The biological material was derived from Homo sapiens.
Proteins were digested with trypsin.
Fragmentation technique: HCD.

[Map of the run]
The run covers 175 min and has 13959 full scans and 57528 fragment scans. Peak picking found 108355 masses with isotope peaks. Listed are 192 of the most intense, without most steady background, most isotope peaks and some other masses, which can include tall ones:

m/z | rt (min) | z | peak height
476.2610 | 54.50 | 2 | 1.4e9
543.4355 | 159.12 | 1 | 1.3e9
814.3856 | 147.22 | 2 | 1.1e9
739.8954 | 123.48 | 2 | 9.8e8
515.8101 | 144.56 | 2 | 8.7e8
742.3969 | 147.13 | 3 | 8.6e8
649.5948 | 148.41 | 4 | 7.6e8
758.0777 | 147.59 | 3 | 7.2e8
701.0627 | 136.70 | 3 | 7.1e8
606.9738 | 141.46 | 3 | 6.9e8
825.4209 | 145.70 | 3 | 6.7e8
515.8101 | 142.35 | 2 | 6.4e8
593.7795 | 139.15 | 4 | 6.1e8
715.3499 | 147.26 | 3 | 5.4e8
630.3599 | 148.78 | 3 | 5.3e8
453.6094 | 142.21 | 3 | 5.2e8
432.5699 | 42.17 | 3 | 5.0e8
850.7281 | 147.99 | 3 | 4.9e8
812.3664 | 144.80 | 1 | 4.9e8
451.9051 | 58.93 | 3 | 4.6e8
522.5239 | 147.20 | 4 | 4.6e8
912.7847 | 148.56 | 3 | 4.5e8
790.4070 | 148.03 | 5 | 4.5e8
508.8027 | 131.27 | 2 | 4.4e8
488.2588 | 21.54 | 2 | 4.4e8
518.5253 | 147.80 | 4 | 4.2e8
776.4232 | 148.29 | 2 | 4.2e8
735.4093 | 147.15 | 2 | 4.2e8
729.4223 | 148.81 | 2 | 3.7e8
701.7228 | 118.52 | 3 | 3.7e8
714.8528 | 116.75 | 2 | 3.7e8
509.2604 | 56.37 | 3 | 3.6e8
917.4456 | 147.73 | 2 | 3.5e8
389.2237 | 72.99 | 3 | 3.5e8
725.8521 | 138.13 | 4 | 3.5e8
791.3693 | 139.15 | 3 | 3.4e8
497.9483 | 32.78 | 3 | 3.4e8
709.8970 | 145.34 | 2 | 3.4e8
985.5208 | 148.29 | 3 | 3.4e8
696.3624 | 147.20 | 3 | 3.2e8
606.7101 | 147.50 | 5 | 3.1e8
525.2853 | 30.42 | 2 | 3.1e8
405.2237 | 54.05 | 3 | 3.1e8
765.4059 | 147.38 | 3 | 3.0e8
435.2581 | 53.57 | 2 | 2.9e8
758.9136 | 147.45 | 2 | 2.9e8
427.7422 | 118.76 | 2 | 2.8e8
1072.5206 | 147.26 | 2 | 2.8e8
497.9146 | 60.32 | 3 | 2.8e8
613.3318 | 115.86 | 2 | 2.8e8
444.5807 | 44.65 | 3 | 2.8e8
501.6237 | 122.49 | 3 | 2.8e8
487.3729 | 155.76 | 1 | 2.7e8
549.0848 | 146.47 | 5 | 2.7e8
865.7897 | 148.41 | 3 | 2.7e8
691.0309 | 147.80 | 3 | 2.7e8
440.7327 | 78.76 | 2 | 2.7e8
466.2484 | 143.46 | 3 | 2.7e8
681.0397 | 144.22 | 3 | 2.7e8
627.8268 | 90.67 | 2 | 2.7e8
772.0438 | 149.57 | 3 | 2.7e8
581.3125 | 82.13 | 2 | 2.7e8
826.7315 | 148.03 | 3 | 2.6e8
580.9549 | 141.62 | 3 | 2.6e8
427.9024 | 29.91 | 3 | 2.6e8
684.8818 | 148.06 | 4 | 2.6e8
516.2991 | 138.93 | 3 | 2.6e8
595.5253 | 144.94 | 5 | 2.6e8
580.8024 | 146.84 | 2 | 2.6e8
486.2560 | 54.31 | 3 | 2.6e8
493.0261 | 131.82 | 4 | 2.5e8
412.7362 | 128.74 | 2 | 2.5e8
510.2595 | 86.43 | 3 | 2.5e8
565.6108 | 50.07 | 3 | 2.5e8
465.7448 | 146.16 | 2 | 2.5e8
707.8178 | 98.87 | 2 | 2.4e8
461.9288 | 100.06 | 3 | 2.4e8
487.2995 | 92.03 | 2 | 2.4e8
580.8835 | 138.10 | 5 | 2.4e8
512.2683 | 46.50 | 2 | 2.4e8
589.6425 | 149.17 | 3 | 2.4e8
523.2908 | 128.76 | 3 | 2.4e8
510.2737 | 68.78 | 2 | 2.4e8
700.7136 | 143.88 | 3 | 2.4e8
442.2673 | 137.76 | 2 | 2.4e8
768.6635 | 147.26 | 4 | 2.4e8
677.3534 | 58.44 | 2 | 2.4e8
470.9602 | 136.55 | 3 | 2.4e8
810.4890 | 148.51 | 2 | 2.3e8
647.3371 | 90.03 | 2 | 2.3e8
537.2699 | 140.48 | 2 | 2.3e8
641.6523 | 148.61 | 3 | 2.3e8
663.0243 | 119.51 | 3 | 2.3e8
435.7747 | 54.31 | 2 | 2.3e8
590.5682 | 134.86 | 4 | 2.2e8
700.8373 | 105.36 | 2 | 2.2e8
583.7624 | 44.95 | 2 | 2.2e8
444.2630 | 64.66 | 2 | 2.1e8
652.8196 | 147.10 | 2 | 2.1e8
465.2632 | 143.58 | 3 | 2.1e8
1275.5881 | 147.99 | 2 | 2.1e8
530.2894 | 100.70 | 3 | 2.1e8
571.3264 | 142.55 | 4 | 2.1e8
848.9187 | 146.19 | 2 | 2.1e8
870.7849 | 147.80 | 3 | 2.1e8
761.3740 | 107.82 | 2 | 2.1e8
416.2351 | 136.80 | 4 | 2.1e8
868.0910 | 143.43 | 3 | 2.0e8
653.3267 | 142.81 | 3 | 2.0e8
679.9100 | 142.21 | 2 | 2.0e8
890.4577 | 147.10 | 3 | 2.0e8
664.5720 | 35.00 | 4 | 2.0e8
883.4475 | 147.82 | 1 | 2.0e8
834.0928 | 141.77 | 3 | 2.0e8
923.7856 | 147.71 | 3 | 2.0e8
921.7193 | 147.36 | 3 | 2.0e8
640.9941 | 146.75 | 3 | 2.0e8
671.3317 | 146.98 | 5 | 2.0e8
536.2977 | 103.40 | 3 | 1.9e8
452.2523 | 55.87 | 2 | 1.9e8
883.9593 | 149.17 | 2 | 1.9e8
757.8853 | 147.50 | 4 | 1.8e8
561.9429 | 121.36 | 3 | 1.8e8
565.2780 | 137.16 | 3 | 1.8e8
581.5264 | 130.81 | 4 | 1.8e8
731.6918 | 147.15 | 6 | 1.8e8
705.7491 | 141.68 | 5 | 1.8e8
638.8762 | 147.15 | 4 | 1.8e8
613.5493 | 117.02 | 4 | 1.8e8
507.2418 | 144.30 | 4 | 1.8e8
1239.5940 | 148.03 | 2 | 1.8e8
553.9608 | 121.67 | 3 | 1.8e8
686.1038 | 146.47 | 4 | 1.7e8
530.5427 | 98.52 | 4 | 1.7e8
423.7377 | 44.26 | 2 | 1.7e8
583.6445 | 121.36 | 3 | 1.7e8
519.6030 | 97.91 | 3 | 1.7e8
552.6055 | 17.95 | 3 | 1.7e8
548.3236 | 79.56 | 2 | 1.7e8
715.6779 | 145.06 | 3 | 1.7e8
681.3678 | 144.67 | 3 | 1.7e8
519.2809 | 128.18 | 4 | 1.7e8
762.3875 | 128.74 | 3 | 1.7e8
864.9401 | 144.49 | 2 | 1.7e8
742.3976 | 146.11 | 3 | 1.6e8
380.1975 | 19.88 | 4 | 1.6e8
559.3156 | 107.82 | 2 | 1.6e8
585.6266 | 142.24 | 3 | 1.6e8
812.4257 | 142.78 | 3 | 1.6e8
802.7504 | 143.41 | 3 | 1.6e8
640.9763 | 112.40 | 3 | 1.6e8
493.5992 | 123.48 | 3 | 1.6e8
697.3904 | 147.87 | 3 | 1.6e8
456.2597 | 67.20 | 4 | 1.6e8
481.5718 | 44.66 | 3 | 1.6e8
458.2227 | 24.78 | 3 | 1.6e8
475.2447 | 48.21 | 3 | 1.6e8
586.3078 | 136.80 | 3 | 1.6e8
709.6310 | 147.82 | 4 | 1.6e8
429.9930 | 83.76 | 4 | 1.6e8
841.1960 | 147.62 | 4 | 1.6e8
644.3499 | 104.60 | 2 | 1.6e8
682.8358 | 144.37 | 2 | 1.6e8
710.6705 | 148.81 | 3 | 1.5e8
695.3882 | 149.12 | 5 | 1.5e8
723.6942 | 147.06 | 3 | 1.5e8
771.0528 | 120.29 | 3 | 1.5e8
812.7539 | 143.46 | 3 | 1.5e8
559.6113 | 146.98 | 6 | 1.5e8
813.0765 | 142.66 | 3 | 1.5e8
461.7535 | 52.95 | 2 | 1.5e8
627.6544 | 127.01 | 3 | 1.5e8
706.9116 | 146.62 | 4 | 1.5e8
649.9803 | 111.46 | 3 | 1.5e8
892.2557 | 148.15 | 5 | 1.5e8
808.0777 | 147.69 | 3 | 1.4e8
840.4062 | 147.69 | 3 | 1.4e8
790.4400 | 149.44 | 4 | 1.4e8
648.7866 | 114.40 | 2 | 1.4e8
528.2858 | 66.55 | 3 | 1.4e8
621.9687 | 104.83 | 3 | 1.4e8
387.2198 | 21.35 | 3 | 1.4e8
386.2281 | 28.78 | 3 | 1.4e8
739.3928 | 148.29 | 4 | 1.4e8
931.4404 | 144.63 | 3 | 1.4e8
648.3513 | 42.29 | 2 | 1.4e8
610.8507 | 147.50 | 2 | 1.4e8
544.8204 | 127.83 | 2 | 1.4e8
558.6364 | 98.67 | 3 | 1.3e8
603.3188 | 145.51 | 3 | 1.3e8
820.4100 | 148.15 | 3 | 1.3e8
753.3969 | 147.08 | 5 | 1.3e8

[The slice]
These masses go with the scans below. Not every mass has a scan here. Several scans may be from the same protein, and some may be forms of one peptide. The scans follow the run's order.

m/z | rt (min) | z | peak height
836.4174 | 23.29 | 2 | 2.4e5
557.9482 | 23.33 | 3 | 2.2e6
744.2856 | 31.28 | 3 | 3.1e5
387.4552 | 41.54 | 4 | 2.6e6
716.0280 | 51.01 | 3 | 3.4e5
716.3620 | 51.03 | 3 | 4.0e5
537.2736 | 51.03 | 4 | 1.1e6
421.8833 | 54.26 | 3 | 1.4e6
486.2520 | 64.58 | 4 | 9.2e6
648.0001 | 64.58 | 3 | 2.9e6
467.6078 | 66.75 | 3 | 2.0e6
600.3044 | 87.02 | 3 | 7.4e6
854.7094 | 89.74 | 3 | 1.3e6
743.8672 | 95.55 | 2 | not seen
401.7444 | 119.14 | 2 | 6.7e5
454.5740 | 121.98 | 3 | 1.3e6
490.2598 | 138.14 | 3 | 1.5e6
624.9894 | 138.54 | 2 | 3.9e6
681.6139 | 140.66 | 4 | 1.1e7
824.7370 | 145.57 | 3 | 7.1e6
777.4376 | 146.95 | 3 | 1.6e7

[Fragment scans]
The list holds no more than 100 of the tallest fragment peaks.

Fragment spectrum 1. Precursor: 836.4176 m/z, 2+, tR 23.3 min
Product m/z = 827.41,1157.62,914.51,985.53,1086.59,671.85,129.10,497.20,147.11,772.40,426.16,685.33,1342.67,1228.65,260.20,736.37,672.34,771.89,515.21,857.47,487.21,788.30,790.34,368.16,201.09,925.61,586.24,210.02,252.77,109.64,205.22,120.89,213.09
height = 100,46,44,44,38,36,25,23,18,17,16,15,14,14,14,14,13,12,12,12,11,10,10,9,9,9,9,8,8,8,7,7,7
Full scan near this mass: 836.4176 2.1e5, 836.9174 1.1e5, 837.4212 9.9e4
Labelled peaks: 129.10 -> y1-18; 147.11 -> y1; 201.09 -> b2; 260.20 -> y2; 426.16 -> b5-18; 487.21 -> a6; 497.20 -> b6-18; 515.21 -> b6; 586.24 -> b7; 671.85 -> y14^2; 736.37 -> y15^2; 771.89 -> y16^2; 827.41 -> precursor-18^2; 857.47 -> y7; 914.51 -> y8; 985.53 -> y9; 1086.59 -> y10; 1157.62 -> y11; 1228.65 -> y12; 1342.67 -> y14
Peptide matches:
- EAEGGAATAGPSREQLK	near certain
Source protein: Vacuolar protein sorting-associated protein 18 homolog (VPS18, Q9P253)

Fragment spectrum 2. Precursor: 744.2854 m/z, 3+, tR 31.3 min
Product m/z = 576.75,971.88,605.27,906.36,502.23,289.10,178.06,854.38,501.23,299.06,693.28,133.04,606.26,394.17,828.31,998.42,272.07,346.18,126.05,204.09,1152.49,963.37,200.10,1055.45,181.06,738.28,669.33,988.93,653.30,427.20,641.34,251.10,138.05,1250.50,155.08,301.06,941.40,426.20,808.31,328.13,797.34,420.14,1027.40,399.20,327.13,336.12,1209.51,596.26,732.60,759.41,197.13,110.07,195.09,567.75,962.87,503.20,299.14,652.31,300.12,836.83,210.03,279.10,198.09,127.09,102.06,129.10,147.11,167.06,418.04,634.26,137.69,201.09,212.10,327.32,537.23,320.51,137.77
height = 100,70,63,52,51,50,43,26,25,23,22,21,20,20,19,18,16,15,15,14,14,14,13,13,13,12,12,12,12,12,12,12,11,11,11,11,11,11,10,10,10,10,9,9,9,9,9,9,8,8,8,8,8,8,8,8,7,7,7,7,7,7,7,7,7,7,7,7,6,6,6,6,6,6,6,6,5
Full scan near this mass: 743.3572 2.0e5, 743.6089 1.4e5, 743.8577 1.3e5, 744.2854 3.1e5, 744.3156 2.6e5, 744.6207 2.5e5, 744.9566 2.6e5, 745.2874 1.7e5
Labelled peaks: 102.06 -> immonium E; 129.10 -> y1-18; 133.04 -> a1; 147.11 -> y1; 272.07 -> b2-17; 289.10 -> b2; 300.12 -> int DSP; 394.17 -> y3; 420.14 -> b3; 503.20 -> int C(+57.02)RAD; 606.26 -> y5; 693.28 -> y6; 738.28 -> precursor-18^3; 808.31 -> y7; 906.36 -> y16^2; 963.37 -> y17-17^2; 971.88 -> y17^2; 1027.40 -> y18-17^2
Peptide matches:
- C(+57.02)QMGVC(+57.02)RADESEDSPDSC(+57.02)K	near certain
Source protein: Adhesion G protein-coupled receptor B2 (ADGRB2, O60241)

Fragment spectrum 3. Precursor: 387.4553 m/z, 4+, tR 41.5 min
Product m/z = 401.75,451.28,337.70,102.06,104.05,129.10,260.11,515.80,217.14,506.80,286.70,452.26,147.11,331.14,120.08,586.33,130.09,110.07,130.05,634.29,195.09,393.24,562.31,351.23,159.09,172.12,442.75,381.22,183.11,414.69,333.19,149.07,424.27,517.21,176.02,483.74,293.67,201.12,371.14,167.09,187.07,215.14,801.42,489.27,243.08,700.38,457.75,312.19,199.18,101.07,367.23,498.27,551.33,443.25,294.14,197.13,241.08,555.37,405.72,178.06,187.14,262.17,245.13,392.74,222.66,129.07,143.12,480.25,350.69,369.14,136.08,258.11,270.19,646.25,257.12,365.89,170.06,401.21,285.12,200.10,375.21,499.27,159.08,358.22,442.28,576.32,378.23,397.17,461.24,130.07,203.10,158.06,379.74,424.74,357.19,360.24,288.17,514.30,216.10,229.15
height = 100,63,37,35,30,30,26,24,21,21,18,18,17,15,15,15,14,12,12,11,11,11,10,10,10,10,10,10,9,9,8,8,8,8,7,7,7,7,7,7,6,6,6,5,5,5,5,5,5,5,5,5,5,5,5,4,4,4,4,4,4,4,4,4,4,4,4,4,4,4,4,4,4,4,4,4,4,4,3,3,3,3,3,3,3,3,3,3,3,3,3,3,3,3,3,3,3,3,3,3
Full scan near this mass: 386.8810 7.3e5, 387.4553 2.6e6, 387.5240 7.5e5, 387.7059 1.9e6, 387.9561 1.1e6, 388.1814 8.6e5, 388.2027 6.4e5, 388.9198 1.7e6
Labelled peaks: 101.07 -> immonium Q; 102.06 -> immonium E; 104.05 -> immonium M; 129.07 -> int AG; 129.10 -> y1-18; 130.09 -> y1-17; 147.11 -> y1; 159.08 -> int GE-28; 183.11 -> int VT-18; 187.07 -> int GE; 200.10 -> int QA; 201.12 -> int VT; 243.08 -> b2-17; 257.12 -> int QAG; 258.11 -> int AGE; 260.11 -> b2; 270.19 -> int LR; 286.70 -> y4^2; 331.14 -> b3; 351.23 -> y5^2; 371.14 -> b4-17; 392.74 -> y6-18^2; 393.24 -> y6-17^2; 401.75 -> y6^2; 442.28 -> y7-18^2; 443.25 -> int VTEL; 451.28 -> y7^2; 506.80 -> y8-18^2; 515.80 -> y8^2; 517.21 -> b5; 555.37 -> y4-17; 646.25 -> b6
Peptide matches:
- MQAGEEVTELRRK	near certain
Source protein: RNA-binding protein 26 (RBM26, Q5T8P6)

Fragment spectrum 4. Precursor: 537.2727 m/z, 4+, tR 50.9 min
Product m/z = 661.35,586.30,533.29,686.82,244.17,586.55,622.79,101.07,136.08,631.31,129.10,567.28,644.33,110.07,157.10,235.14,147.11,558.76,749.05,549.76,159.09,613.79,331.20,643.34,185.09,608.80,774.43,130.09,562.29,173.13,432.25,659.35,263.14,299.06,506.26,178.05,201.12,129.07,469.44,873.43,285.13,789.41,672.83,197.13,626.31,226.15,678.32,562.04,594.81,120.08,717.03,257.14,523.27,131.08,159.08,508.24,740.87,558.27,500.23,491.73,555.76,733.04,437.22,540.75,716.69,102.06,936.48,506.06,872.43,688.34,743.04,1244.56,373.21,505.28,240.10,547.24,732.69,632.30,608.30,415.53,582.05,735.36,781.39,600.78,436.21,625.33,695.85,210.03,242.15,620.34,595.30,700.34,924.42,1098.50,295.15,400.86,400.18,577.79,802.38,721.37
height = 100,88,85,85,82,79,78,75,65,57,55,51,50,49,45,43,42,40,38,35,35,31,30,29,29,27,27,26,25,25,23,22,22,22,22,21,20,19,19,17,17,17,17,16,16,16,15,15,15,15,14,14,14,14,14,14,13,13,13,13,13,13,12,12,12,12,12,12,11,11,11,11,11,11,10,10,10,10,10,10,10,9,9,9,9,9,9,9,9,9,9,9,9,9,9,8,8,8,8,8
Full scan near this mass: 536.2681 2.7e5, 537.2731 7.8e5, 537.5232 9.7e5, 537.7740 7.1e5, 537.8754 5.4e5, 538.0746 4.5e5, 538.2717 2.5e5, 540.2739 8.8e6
Labelled peaks: 101.07 -> immonium Q; 102.06 -> immonium E; 110.07 -> immonium H; 129.10 -> y1-18; 130.09 -> y1-17; 136.08 -> immonium Y; 147.11 -> y1; 157.10 -> y3-18^2; 159.09 -> immonium W; 185.09 -> int SP; 226.15 -> y2-18; 235.14 -> a2; 242.15 -> int QL; 244.17 -> y2; 263.14 -> b2; 331.20 -> y3; 415.53 -> b10^3; 432.25 -> y4; 436.21 -> b6^2; 508.24 -> b8^2; 533.29 -> y5; 549.76 -> b9-18^2; 558.76 -> b9^2; 613.79 -> b10-18^2; 622.79 -> b10^2; 643.34 -> y6-18; 644.33 -> y6-17; 661.35 -> y6; 686.82 -> b11^2; 774.43 -> y7
Peptide matches:
- VYWHREGSTQQLQTTSPK	near certain
Source protein: RNA-binding protein 26 (RBM26, Q5T8P6)

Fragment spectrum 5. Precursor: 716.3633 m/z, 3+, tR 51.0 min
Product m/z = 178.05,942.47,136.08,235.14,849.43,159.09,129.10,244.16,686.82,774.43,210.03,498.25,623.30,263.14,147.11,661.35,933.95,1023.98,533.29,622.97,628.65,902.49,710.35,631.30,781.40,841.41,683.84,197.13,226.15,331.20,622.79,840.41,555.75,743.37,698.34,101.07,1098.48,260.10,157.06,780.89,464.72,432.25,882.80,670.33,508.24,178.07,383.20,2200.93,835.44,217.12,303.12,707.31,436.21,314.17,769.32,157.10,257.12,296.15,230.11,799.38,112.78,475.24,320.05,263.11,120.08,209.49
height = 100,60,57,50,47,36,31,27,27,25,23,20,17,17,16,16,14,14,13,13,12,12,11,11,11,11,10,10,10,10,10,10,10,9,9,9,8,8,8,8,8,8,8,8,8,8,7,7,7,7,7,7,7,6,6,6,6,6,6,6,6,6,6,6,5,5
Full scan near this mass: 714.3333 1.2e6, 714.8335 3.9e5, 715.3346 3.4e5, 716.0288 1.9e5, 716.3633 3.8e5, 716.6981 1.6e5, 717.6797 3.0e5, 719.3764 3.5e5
Labelled peaks: 101.07 -> immonium Q; 129.10 -> y1-18; 136.08 -> immonium Y; 147.11 -> y1; 157.10 -> y3-18^2; 159.09 -> immonium W; 226.15 -> y2-18; 230.11 -> int TQ; 235.14 -> a2; 244.16 -> y2; 257.12 -> int QQ; 263.14 -> b2; 314.17 -> y3-17; 331.20 -> y3; 432.25 -> y4; 436.21 -> b6^2; 464.72 -> b7^2; 508.24 -> b8^2; 533.29 -> y5; 622.79 -> b10^2; 661.35 -> y6; 686.82 -> b11^2; 710.35 -> precursor-17^3; 743.37 -> b12^2; 774.43 -> y7; 849.43 -> y15^2; 902.49 -> y8; 933.95 -> y16-17^2; 942.47 -> y16^2; 1023.98 -> y17^2
Peptide matches:
- VYWHREGSTQQLQTTSPK with an M+1 precursor	near certain
Source protein: RNA-binding protein 26 (RBM26, Q5T8P6)

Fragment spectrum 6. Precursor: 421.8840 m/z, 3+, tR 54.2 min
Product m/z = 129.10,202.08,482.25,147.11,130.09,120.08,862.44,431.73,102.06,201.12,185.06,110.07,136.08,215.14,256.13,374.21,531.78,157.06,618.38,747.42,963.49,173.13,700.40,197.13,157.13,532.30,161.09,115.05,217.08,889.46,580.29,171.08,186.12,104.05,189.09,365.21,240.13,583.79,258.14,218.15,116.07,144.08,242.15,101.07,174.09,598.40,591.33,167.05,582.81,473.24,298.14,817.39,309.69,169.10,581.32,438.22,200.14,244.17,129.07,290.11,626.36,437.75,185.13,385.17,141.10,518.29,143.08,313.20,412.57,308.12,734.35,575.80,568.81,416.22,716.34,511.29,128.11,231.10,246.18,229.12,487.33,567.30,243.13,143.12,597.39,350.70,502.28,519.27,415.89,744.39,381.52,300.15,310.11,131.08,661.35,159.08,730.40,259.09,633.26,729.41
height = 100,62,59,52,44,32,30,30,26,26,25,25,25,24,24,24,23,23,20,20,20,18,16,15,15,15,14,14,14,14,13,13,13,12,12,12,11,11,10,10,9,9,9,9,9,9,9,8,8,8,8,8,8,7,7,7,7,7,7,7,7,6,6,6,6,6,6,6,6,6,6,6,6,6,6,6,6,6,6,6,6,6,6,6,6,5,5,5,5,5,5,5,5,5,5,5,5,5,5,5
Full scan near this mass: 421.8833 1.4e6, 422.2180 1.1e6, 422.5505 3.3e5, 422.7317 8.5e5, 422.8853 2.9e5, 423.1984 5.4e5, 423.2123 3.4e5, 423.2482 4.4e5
Labelled peaks: 102.06 -> immonium E; 104.05 -> immonium M; 129.10 -> y1-18; 130.09 -> y1-17; 147.11 -> y1; 174.09 -> a2; 185.06 -> b2-17; 200.14 -> y2-18; 201.12 -> y2-17; 202.08 -> b2; 218.15 -> y2; 309.69 -> y5^2; 365.21 -> y6-18^2; 374.21 -> y6^2; 385.17 -> b4-17; 431.73 -> y7^2; 473.24 -> y8-18^2; 482.25 -> y8^2; 487.33 -> y4; 531.78 -> y9^2; 580.29 -> y10-17^2; 618.38 -> y5; 729.41 -> y6-18; 730.40 -> y6-17; 747.42 -> y6; 862.44 -> y7; 963.49 -> y8
Peptide matches:
- SNVTDEMRIAK	near certain
Source protein: Aldehyde dehydrogenase 1A1 (ALDH1A1, P00352)

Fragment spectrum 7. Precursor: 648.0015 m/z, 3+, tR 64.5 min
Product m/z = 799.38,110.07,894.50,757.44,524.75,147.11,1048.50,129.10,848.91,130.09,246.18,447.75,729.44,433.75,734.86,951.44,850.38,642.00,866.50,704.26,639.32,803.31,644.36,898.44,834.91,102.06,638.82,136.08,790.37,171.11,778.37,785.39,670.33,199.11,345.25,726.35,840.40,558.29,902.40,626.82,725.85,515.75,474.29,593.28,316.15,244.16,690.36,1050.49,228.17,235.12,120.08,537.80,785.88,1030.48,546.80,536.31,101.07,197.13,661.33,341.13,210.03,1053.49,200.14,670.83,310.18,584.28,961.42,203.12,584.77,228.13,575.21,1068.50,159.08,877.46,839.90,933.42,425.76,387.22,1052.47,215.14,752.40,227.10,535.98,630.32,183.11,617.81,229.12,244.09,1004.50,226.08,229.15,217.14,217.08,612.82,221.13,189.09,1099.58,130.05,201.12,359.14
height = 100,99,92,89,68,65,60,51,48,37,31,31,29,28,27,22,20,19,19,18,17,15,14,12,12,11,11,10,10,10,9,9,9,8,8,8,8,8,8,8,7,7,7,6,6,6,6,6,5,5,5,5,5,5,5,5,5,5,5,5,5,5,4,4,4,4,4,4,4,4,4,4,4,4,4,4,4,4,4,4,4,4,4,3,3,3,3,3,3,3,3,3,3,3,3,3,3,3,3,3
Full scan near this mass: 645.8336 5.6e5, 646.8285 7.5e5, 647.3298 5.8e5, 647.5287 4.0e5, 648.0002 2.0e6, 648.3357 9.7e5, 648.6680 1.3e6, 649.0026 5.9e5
Labelled peaks: 102.06 -> immonium E; 110.07 -> immonium H; 129.10 -> y1-18; 130.09 -> y1-17; 147.11 -> y1; 171.11 -> int GI; 183.11 -> int TV-18; 189.09 -> int SE-28; 199.11 -> int PT; 201.12 -> int TV; 203.12 -> a2; 217.08 -> int SE; 228.17 -> y2-18; 229.12 -> int EV; 229.15 -> y2-17; 235.12 -> int HP; 246.18 -> y2; 341.13 -> int PTC(+57.02)-18; 345.25 -> y3; 359.14 -> int PTC(+57.02); 387.22 -> b3; 447.75 -> b8^2; 474.29 -> y4; 515.75 -> y9-18^2; 524.75 -> y9^2; 537.80 -> b10-18^2; 546.80 -> b10^2; 575.21 -> int PTC(+57.02)SE; 584.28 -> y10-18^2; 593.28 -> y10^2; 617.81 -> b11-18^2; 626.82 -> b11^2; 642.00 -> precursor-18^3; 644.36 -> b6; 661.33 -> b12-18^2; 670.33 -> b12^2; 690.36 -> y6; 704.26 -> int PTC(+57.02)SEE; 725.85 -> b13-18^2; 726.35 -> b13-18^2 13C; 729.44 -> a7; 734.86 -> b13^2; 757.44 -> b7; 790.37 -> b14-18^2; 799.38 -> b14^2; 839.90 -> b15-18^2; 840.40 -> b15-17^2; 848.91 -> b15^2; 866.50 -> a8; 877.46 -> b8-17; 894.50 -> b8; 898.44 -> b16^2; 951.44 -> y8; 1030.48 -> y9-18; 1048.50 -> y9
Peptide matches:
- VMRTVGIHPTC(+57.02)SEEVVK	near certain
Source protein: Thioredoxin reductase 2, mitochondrial (TXNRD2, Q9NNW7)

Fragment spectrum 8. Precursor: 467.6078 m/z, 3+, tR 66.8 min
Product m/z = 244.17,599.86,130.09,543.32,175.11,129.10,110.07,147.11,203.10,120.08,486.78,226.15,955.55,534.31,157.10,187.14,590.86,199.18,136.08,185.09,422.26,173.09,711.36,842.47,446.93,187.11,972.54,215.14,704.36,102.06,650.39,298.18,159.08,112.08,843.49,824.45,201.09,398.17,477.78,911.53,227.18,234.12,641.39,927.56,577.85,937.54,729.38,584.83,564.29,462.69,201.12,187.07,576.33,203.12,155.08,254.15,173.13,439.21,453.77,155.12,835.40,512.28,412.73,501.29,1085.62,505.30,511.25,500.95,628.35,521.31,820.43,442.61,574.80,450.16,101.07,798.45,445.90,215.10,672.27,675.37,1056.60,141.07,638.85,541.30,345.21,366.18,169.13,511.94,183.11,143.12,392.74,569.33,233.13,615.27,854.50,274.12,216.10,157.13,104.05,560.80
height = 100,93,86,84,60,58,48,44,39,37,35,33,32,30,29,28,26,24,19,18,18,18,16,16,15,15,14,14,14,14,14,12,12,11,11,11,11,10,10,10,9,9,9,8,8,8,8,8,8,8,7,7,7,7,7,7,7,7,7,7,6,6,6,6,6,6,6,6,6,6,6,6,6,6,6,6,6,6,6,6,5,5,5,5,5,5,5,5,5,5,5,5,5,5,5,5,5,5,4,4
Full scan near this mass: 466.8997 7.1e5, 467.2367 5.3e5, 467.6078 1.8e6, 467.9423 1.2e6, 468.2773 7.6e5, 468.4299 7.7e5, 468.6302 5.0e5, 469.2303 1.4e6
Labelled peaks: 102.06 -> immonium E; 129.10 -> y1-18; 130.09 -> y1-17; 147.11 -> y1; 155.08 -> int TA-18; 159.08 -> int EG-28; 173.09 -> int TA; 175.11 -> a2; 185.09 -> b2-18; 187.07 -> int EG; 187.14 -> int TI-28; 199.18 -> int II-28; 203.10 -> b2; 215.14 -> int TI; 226.15 -> y2-18; 227.18 -> int II; 244.17 -> y2; 298.18 -> b3-18; 345.21 -> y3; 422.26 -> y8^2; 477.78 -> y9-18^2; 486.78 -> y9^2; 534.31 -> y10-18^2; 543.32 -> y10^2; 590.86 -> y11-18^2; 599.86 -> y11^2; 641.39 -> y12-18^2; 650.39 -> y12^2; 972.54 -> y9; 1056.60 -> b10; 1085.62 -> y10
Peptide matches:
- TTIIEGRITATPK	near certain
Source protein: Large ribosomal subunit protein mL66 (MRPS18A, Q9NVS2)

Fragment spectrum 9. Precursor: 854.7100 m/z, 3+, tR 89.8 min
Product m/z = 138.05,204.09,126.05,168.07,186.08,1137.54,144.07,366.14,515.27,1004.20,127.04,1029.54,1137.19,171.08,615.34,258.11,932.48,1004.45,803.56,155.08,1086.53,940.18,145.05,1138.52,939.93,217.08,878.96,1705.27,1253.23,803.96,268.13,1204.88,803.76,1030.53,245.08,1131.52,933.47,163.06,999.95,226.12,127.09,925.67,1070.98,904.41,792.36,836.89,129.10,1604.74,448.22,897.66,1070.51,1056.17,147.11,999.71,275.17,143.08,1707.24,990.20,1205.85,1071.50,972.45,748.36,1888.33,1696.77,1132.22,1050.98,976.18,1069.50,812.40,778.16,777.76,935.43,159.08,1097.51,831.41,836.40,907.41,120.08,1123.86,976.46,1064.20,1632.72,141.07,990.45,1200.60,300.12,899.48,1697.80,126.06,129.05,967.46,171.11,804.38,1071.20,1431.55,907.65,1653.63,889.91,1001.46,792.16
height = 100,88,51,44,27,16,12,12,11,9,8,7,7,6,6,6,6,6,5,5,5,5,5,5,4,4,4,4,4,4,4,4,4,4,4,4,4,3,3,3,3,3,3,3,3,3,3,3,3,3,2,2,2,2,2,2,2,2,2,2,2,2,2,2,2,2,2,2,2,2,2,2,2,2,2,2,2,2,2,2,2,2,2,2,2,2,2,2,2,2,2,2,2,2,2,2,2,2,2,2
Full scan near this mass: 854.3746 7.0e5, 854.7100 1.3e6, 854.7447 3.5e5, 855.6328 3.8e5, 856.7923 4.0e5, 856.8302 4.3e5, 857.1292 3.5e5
Labelled peaks: -
Peptide matches: unknown

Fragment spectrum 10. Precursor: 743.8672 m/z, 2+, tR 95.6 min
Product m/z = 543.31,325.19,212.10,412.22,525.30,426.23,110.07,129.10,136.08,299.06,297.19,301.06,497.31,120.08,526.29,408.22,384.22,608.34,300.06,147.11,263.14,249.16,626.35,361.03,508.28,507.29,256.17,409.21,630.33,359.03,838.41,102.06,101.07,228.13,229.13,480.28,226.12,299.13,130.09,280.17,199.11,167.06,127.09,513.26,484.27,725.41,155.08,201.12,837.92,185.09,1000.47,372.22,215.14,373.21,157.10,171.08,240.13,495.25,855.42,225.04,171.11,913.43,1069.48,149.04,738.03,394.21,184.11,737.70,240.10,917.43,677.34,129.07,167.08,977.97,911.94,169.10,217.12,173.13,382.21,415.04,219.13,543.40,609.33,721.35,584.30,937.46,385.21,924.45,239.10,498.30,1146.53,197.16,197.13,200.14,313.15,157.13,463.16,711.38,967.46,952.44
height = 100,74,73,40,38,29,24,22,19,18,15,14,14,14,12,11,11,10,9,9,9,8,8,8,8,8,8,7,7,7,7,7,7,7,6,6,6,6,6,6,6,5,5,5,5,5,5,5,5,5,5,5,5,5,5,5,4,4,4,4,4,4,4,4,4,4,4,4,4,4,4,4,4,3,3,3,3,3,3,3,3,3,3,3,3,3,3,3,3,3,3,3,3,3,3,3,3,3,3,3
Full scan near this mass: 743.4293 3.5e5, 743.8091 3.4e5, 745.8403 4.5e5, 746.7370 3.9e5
Labelled peaks: -
Peptide matches: unknown

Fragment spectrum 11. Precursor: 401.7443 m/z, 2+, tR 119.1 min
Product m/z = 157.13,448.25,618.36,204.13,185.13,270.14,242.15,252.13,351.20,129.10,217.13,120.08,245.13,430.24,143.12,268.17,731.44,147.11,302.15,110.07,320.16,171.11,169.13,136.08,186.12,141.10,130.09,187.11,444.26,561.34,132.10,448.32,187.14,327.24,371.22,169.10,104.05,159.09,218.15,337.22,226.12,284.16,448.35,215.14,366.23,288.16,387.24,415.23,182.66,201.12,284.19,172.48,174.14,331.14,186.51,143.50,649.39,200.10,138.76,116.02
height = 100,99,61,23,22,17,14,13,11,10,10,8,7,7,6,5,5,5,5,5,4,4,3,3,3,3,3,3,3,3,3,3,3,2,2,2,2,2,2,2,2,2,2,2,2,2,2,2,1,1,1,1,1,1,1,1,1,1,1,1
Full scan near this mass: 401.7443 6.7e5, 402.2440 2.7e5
Labelled peaks: 120.08 -> immonium F; 129.10 -> y1-18; 130.09 -> y1-17; 143.12 -> int LG-28; 147.11 -> y1; 157.13 -> a2; 171.11 -> int LG; 185.13 -> b2; 186.12 -> y2-18; 187.11 -> y2-17; 204.13 -> y2; 217.13 -> int PF-28; 242.15 -> b3; 245.13 -> int PF; 268.17 -> int GLP; 302.15 -> int PFG; 337.22 -> b4-18; 351.20 -> y3; 366.23 -> y7^2; 415.23 -> int GLPF; 448.25 -> y4; 561.34 -> y5; 618.36 -> y6; 731.44 -> y7
Peptide matches:
- ALGLPFGK	near certain
Source protein: Polypyrimidine tract-binding protein 2 (PTBP2, Q9UKA9)

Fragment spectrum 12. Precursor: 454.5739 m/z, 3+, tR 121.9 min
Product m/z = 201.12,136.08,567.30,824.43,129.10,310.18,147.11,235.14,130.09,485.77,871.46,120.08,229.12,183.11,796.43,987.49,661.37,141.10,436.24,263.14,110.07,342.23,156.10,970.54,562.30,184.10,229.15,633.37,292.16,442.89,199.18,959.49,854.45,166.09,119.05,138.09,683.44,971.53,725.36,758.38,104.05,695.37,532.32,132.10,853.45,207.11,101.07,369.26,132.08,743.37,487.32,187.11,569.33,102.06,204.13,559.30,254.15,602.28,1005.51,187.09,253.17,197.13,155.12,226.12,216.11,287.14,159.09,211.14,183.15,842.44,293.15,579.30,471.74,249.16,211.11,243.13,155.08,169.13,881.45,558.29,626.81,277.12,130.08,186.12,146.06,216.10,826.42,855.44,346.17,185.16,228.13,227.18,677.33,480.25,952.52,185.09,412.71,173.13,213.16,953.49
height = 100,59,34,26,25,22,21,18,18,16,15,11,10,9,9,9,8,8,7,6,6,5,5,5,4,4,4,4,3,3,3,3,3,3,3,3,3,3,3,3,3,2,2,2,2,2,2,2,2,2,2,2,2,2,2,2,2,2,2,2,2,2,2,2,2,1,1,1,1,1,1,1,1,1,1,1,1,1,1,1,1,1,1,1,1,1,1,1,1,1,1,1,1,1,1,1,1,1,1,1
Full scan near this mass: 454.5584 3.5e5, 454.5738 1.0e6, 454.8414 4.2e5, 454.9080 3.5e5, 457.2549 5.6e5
Labelled peaks: 102.06 -> immonium E; 129.10 -> y1-18; 130.09 -> y1-17; 136.08 -> immonium Y; 147.11 -> y1; 185.16 -> int VL-28; 201.12 -> a2; 211.11 -> b2-18; 213.16 -> int VL; 229.12 -> b2; 235.14 -> int YV-28; 263.14 -> int YV; 292.16 -> y2-18; 293.15 -> y2-17; 310.18 -> y2; 369.26 -> int VLR; 436.24 -> y6^2; 485.77 -> y7^2; 532.32 -> int YVLR; 558.29 -> y8-18^2; 562.30 -> int LRYE; 567.30 -> y8^2; 602.28 -> y4; 758.38 -> y5; 853.45 -> y6-18; 854.45 -> y6-17; 871.46 -> y6; 952.52 -> y7-18; 970.54 -> y7
Peptide matches:
- DLYVLRYEYK	near certain
Source protein: Proteasome inhibitor PI31 subunit (PSMF1, Q92530)

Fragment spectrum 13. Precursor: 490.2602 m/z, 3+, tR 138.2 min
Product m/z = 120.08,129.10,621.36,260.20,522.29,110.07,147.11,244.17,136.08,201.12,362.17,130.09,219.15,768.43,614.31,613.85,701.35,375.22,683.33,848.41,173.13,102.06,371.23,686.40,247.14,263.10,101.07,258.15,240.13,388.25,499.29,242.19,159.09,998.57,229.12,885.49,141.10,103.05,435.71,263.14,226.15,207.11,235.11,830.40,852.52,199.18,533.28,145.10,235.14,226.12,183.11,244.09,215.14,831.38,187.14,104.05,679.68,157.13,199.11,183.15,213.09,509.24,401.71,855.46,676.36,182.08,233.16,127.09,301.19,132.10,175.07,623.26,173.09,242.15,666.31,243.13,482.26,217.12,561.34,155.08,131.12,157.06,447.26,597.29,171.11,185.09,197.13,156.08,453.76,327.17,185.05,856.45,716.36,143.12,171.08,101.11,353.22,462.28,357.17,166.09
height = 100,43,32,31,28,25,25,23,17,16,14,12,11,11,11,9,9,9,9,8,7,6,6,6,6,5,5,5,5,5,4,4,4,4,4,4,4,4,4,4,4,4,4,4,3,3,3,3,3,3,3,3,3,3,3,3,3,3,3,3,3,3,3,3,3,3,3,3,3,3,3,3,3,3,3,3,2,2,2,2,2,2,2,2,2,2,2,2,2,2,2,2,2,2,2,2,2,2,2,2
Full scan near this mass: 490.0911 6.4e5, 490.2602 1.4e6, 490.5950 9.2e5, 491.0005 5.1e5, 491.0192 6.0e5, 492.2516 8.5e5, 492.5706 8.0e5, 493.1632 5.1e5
Labelled peaks: 101.07 -> immonium Q; 101.11 -> a1; 102.06 -> immonium E; 120.08 -> immonium F; 129.10 -> y1-18; 130.09 -> y1-17; 147.11 -> y1; 201.12 -> int DI-28; 207.11 -> int SF-28; 215.14 -> int EL-28; 219.15 -> int FV-28; 229.12 -> int DI; 235.11 -> int SF; 240.13 -> b2-18; 242.15 -> int LQ; 242.19 -> y2-18; 243.13 -> int EL; 244.09 -> int QD; 247.14 -> int FV; 258.15 -> b2; 260.20 -> y2; 263.10 -> int FD; 353.22 -> b3-18; 357.17 -> int LQD; 362.17 -> int VFD; 371.23 -> b3; 375.22 -> y3; 482.26 -> b4-17; 499.29 -> b4; 509.24 -> int FVFD; 522.29 -> y4; 597.29 -> b5-17; 614.31 -> b5; 621.36 -> y5; 683.33 -> b6-18; 701.35 -> b6; 768.43 -> y6; 830.40 -> b7-18; 831.38 -> b7-17; 848.41 -> b7; 855.46 -> y7
Peptide matches:
- KELQDSFVFDIK	near certain
Source protein: GRB2-associated-binding protein 2 (GAB2, Q9UQC2)

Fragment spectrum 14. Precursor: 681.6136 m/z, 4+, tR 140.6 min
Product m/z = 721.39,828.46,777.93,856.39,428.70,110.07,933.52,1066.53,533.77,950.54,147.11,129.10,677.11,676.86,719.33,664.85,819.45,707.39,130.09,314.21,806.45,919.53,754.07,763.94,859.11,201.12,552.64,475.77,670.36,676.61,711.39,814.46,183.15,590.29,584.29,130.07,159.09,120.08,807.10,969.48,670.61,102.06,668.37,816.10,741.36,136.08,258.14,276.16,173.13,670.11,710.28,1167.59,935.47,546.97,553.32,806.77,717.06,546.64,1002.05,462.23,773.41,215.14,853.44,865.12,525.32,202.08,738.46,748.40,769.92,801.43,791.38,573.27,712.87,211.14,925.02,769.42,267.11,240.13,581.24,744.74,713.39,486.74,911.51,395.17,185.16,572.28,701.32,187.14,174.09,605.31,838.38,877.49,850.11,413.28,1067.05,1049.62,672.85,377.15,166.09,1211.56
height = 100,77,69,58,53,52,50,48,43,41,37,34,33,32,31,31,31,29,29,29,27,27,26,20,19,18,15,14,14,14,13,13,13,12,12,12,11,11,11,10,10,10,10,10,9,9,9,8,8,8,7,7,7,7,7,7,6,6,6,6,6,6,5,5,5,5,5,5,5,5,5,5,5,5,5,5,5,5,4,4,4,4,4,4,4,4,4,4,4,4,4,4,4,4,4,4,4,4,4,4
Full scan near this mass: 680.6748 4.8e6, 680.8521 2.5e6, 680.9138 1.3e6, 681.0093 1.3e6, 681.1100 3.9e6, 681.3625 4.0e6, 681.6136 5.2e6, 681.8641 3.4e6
Labelled peaks: 102.06 -> immonium E; 110.07 -> immonium H; 129.10 -> y1-18; 130.09 -> y1-17; 147.11 -> y1; 159.09 -> immonium W; 174.09 -> a2; 183.15 -> int PI-28; 187.14 -> int IT-28; 202.08 -> b2; 211.14 -> int PI; 215.14 -> int IT; 258.14 -> y2-18; 267.11 -> int HE; 276.16 -> y2; 377.15 -> int HEQ-18; 395.17 -> int HEQ; 428.70 -> y6^2; 462.23 -> y3; 486.74 -> b8^2; 533.77 -> y8^2; 552.64 -> b15^3; 572.28 -> y4-18; 573.27 -> y4-17; 581.24 -> int HEQW; 584.29 -> y9^2; 590.29 -> y4; 605.31 -> int PIHEQ; 664.85 -> b12^2; 668.37 -> b18^3; 676.61 -> precursor-18^4; 676.86 -> precursor-17^4; 677.11 -> precursor-17^4 13C; 701.32 -> y5-18; 711.39 -> b19^3; 712.87 -> b13-17^2; 717.06 -> y18^3; 719.33 -> y5; 721.39 -> b13^2; 754.07 -> b20^3; 769.42 -> b14-17^2; 769.92 -> b14-17^2 13C; 777.93 -> b14^2; 791.38 -> int PIHEQW; 816.10 -> b21^3; 819.45 -> b15-18^2; 828.46 -> b15^2; 838.38 -> y6-18; 856.39 -> y6; 859.11 -> b22^3; 925.02 -> b17-17^2; 933.52 -> b17^2; 969.48 -> y7; 1002.05 -> b18^2; 1066.53 -> y8; 1167.59 -> y9
Peptide matches:
- NSEELRSRIVSGIITPIHEQWEK with an M+2 precursor	near certain
Source protein: Proteasome inhibitor PI31 subunit (PSMF1, Q92530)

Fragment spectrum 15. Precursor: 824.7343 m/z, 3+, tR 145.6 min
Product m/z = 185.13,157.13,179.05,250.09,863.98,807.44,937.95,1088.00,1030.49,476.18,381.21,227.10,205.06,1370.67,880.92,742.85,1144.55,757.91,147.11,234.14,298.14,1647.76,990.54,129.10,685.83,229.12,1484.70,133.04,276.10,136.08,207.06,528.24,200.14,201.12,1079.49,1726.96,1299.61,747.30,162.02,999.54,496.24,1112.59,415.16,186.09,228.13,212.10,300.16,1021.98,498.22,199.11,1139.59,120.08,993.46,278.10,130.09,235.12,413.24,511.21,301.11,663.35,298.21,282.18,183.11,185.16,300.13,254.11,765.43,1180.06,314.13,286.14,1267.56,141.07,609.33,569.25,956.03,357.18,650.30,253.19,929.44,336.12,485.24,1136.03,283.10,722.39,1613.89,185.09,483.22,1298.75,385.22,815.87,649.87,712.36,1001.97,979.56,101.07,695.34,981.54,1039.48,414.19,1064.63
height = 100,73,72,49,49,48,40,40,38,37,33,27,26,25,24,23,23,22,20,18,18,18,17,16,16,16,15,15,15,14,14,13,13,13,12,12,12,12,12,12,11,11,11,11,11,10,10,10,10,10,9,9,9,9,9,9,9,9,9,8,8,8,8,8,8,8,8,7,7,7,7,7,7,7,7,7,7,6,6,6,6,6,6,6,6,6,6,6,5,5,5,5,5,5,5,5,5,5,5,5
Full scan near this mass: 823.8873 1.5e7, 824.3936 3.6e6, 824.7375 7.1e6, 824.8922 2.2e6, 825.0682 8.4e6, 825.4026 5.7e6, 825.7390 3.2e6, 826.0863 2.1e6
Labelled peaks: 101.07 -> immonium Q; 120.08 -> immonium F; 129.10 -> y1-18; 130.09 -> y1-17; 133.04 -> immonium C(cam); 136.08 -> immonium Y; 147.11 -> y1; 157.13 -> a2; 185.13 -> b2; 186.09 -> int GQ; 200.14 -> int NI-28; 201.12 -> int LD-28; 228.13 -> int NI; 229.12 -> int LD; 234.14 -> y2; 286.14 -> int LDG; 298.21 -> b3; 300.13 -> int GQN; 300.16 -> int ALD; 301.11 -> int DGQ; 357.18 -> int ALDG; 381.21 -> y3; 385.22 -> int RID; 413.24 -> b4; 414.19 -> int LDGQ; 415.16 -> int DGQN; 496.24 -> y4; 609.33 -> y5; 650.30 -> y10^2; 685.83 -> y11^2; 695.34 -> b7-17; 712.36 -> b7; 742.85 -> y12^2; 765.43 -> y6; 807.44 -> b8-18; 815.87 -> y13-17^2; 880.92 -> y14^2; 929.44 -> y15-17^2; 937.95 -> y15^2; 979.56 -> y8; 993.46 -> y16-17^2; 1001.97 -> y16^2; 1021.98 -> y17-17^2; 1030.49 -> y17^2; 1079.49 -> y18-17^2; 1088.00 -> y18^2; 1136.03 -> y19-17^2; 1139.59 -> y9; 1144.55 -> y19^2; 1180.06 -> y20^2; 1299.61 -> y10; 1370.67 -> y11; 1484.70 -> y12; 1647.76 -> y13
Peptide matches:
- LALDGQNIYNAC(+57.02)C(+57.02)TLRIDFSK	near certain
Source protein: Polypyrimidine tract-binding protein 2 (PTBP2, Q9UKA9)

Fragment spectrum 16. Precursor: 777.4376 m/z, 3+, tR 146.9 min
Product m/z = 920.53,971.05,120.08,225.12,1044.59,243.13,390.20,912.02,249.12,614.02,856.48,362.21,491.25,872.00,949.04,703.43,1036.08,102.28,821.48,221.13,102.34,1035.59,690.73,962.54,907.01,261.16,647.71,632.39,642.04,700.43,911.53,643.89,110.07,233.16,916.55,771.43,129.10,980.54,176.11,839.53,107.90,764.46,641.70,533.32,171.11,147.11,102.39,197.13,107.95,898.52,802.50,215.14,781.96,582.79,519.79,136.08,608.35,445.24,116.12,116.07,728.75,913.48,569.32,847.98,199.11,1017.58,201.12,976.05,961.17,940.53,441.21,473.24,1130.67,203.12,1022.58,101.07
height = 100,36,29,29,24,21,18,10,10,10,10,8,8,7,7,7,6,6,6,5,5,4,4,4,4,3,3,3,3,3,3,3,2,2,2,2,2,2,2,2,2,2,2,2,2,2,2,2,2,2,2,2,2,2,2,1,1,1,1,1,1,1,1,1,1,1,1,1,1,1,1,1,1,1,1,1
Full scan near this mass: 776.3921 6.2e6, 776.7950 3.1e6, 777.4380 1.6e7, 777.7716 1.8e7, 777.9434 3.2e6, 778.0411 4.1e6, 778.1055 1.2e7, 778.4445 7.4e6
Labelled peaks: 101.07 -> immonium Q; 120.08 -> immonium F; 129.10 -> y1-18; 147.11 -> y1; 171.11 -> int VA; 199.11 -> int TP; 215.14 -> a2; 221.13 -> int FT-28; 225.12 -> b2-18; 233.16 -> int IF-28; 243.13 -> b2; 249.12 -> int FT; 261.16 -> int IF; 362.21 -> a3; 390.20 -> b3; 441.21 -> int PTNQ; 473.24 -> b4-18; 491.25 -> b4; 533.32 -> y4; 632.39 -> y5; 643.89 -> y11^2; 647.71 -> y17^3; 700.43 -> y12^2; 703.43 -> y6; 764.46 -> y13^2; 771.43 -> precursor-18^3; 802.50 -> y7; 821.48 -> y14^2; 872.00 -> y15^2; 911.53 -> y16-18^2; 912.02 -> y16-17^2; 920.53 -> y16^2; 962.54 -> y17-17^2; 971.05 -> y17^2; 1017.58 -> y9; 1035.59 -> y18-18^2; 1036.08 -> y18-17^2; 1044.59 -> y18^2; 1130.67 -> y10
Peptide matches:
- (+42.01)-SIFTPTNQIRLTNVAVVRMK	near certain
Source protein: Ribosome maturation protein SBDS (SBDS, Q9Y3A5)

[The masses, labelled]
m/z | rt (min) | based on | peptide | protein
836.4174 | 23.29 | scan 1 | EAEGGAATAGPSREQLK | VPS18
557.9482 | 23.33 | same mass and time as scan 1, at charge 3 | EAEGGAATAGPSREQLK | VPS18
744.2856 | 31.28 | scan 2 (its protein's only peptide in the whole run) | C(+57.02)QMGVC(+57.02)RADESEDSPDSC(+57.02)K | ADGRB2 (rests on one peptide)
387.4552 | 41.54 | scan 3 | MQAGEEVTELRRK | RBM26
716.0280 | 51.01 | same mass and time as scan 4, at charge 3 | VYWHREGSTQQLQTTSPK | RBM26
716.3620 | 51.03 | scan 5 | VYWHREGSTQQLQTTSPK with an M+1 precursor | RBM26
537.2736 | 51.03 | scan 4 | VYWHREGSTQQLQTTSPK | RBM26
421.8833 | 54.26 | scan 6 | SNVTDEMRIAK | ALDH1A1
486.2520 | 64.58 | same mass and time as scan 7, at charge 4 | VMRTVGIHPTC(+57.02)SEEVVK | TXNRD2
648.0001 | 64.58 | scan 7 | VMRTVGIHPTC(+57.02)SEEVVK | TXNRD2
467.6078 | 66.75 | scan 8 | TTIIEGRITATPK | MRPS18A
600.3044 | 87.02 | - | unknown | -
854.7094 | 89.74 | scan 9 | unknown | -
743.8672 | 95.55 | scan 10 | unknown | -
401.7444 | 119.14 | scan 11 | ALGLPFGK | PTBP2
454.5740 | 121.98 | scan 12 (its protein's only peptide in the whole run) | DLYVLRYEYK | PSMF1 (rests on one peptide)
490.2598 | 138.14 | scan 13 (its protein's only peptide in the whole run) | KELQDSFVFDIK | GAB2 (rests on one peptide)
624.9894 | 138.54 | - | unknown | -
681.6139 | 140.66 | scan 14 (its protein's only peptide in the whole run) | NSEELRSRIVSGIITPIHEQWEK with an M+2 precursor | PSMF1 (rests on one peptide)
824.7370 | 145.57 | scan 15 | LALDGQNIYNAC(+57.02)C(+57.02)TLRIDFSK | PTBP2
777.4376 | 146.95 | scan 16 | (+42.01)-SIFTPTNQIRLTNVAVVRMK | SBDS

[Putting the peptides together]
- Scans 3, 4 and 5: 2 peptides of RNA-binding protein 26 (RBM26, Q5T8P6). These scans cover residues 601-618 and 825-837 of its 1007 residues.
- Scans 11 and 15: 2 peptides of Polypyrimidine tract-binding protein 2 (PTBP2, Q9UKA9). These scans cover residues 77-84 and 236-256 of its 531 residues.
- Scans 12 and 14: 2 peptides of Proteasome inhibitor PI31 subunit (PSMF1, Q92530). These scans cover residues 63-72 and 126-148 of its 271 residues.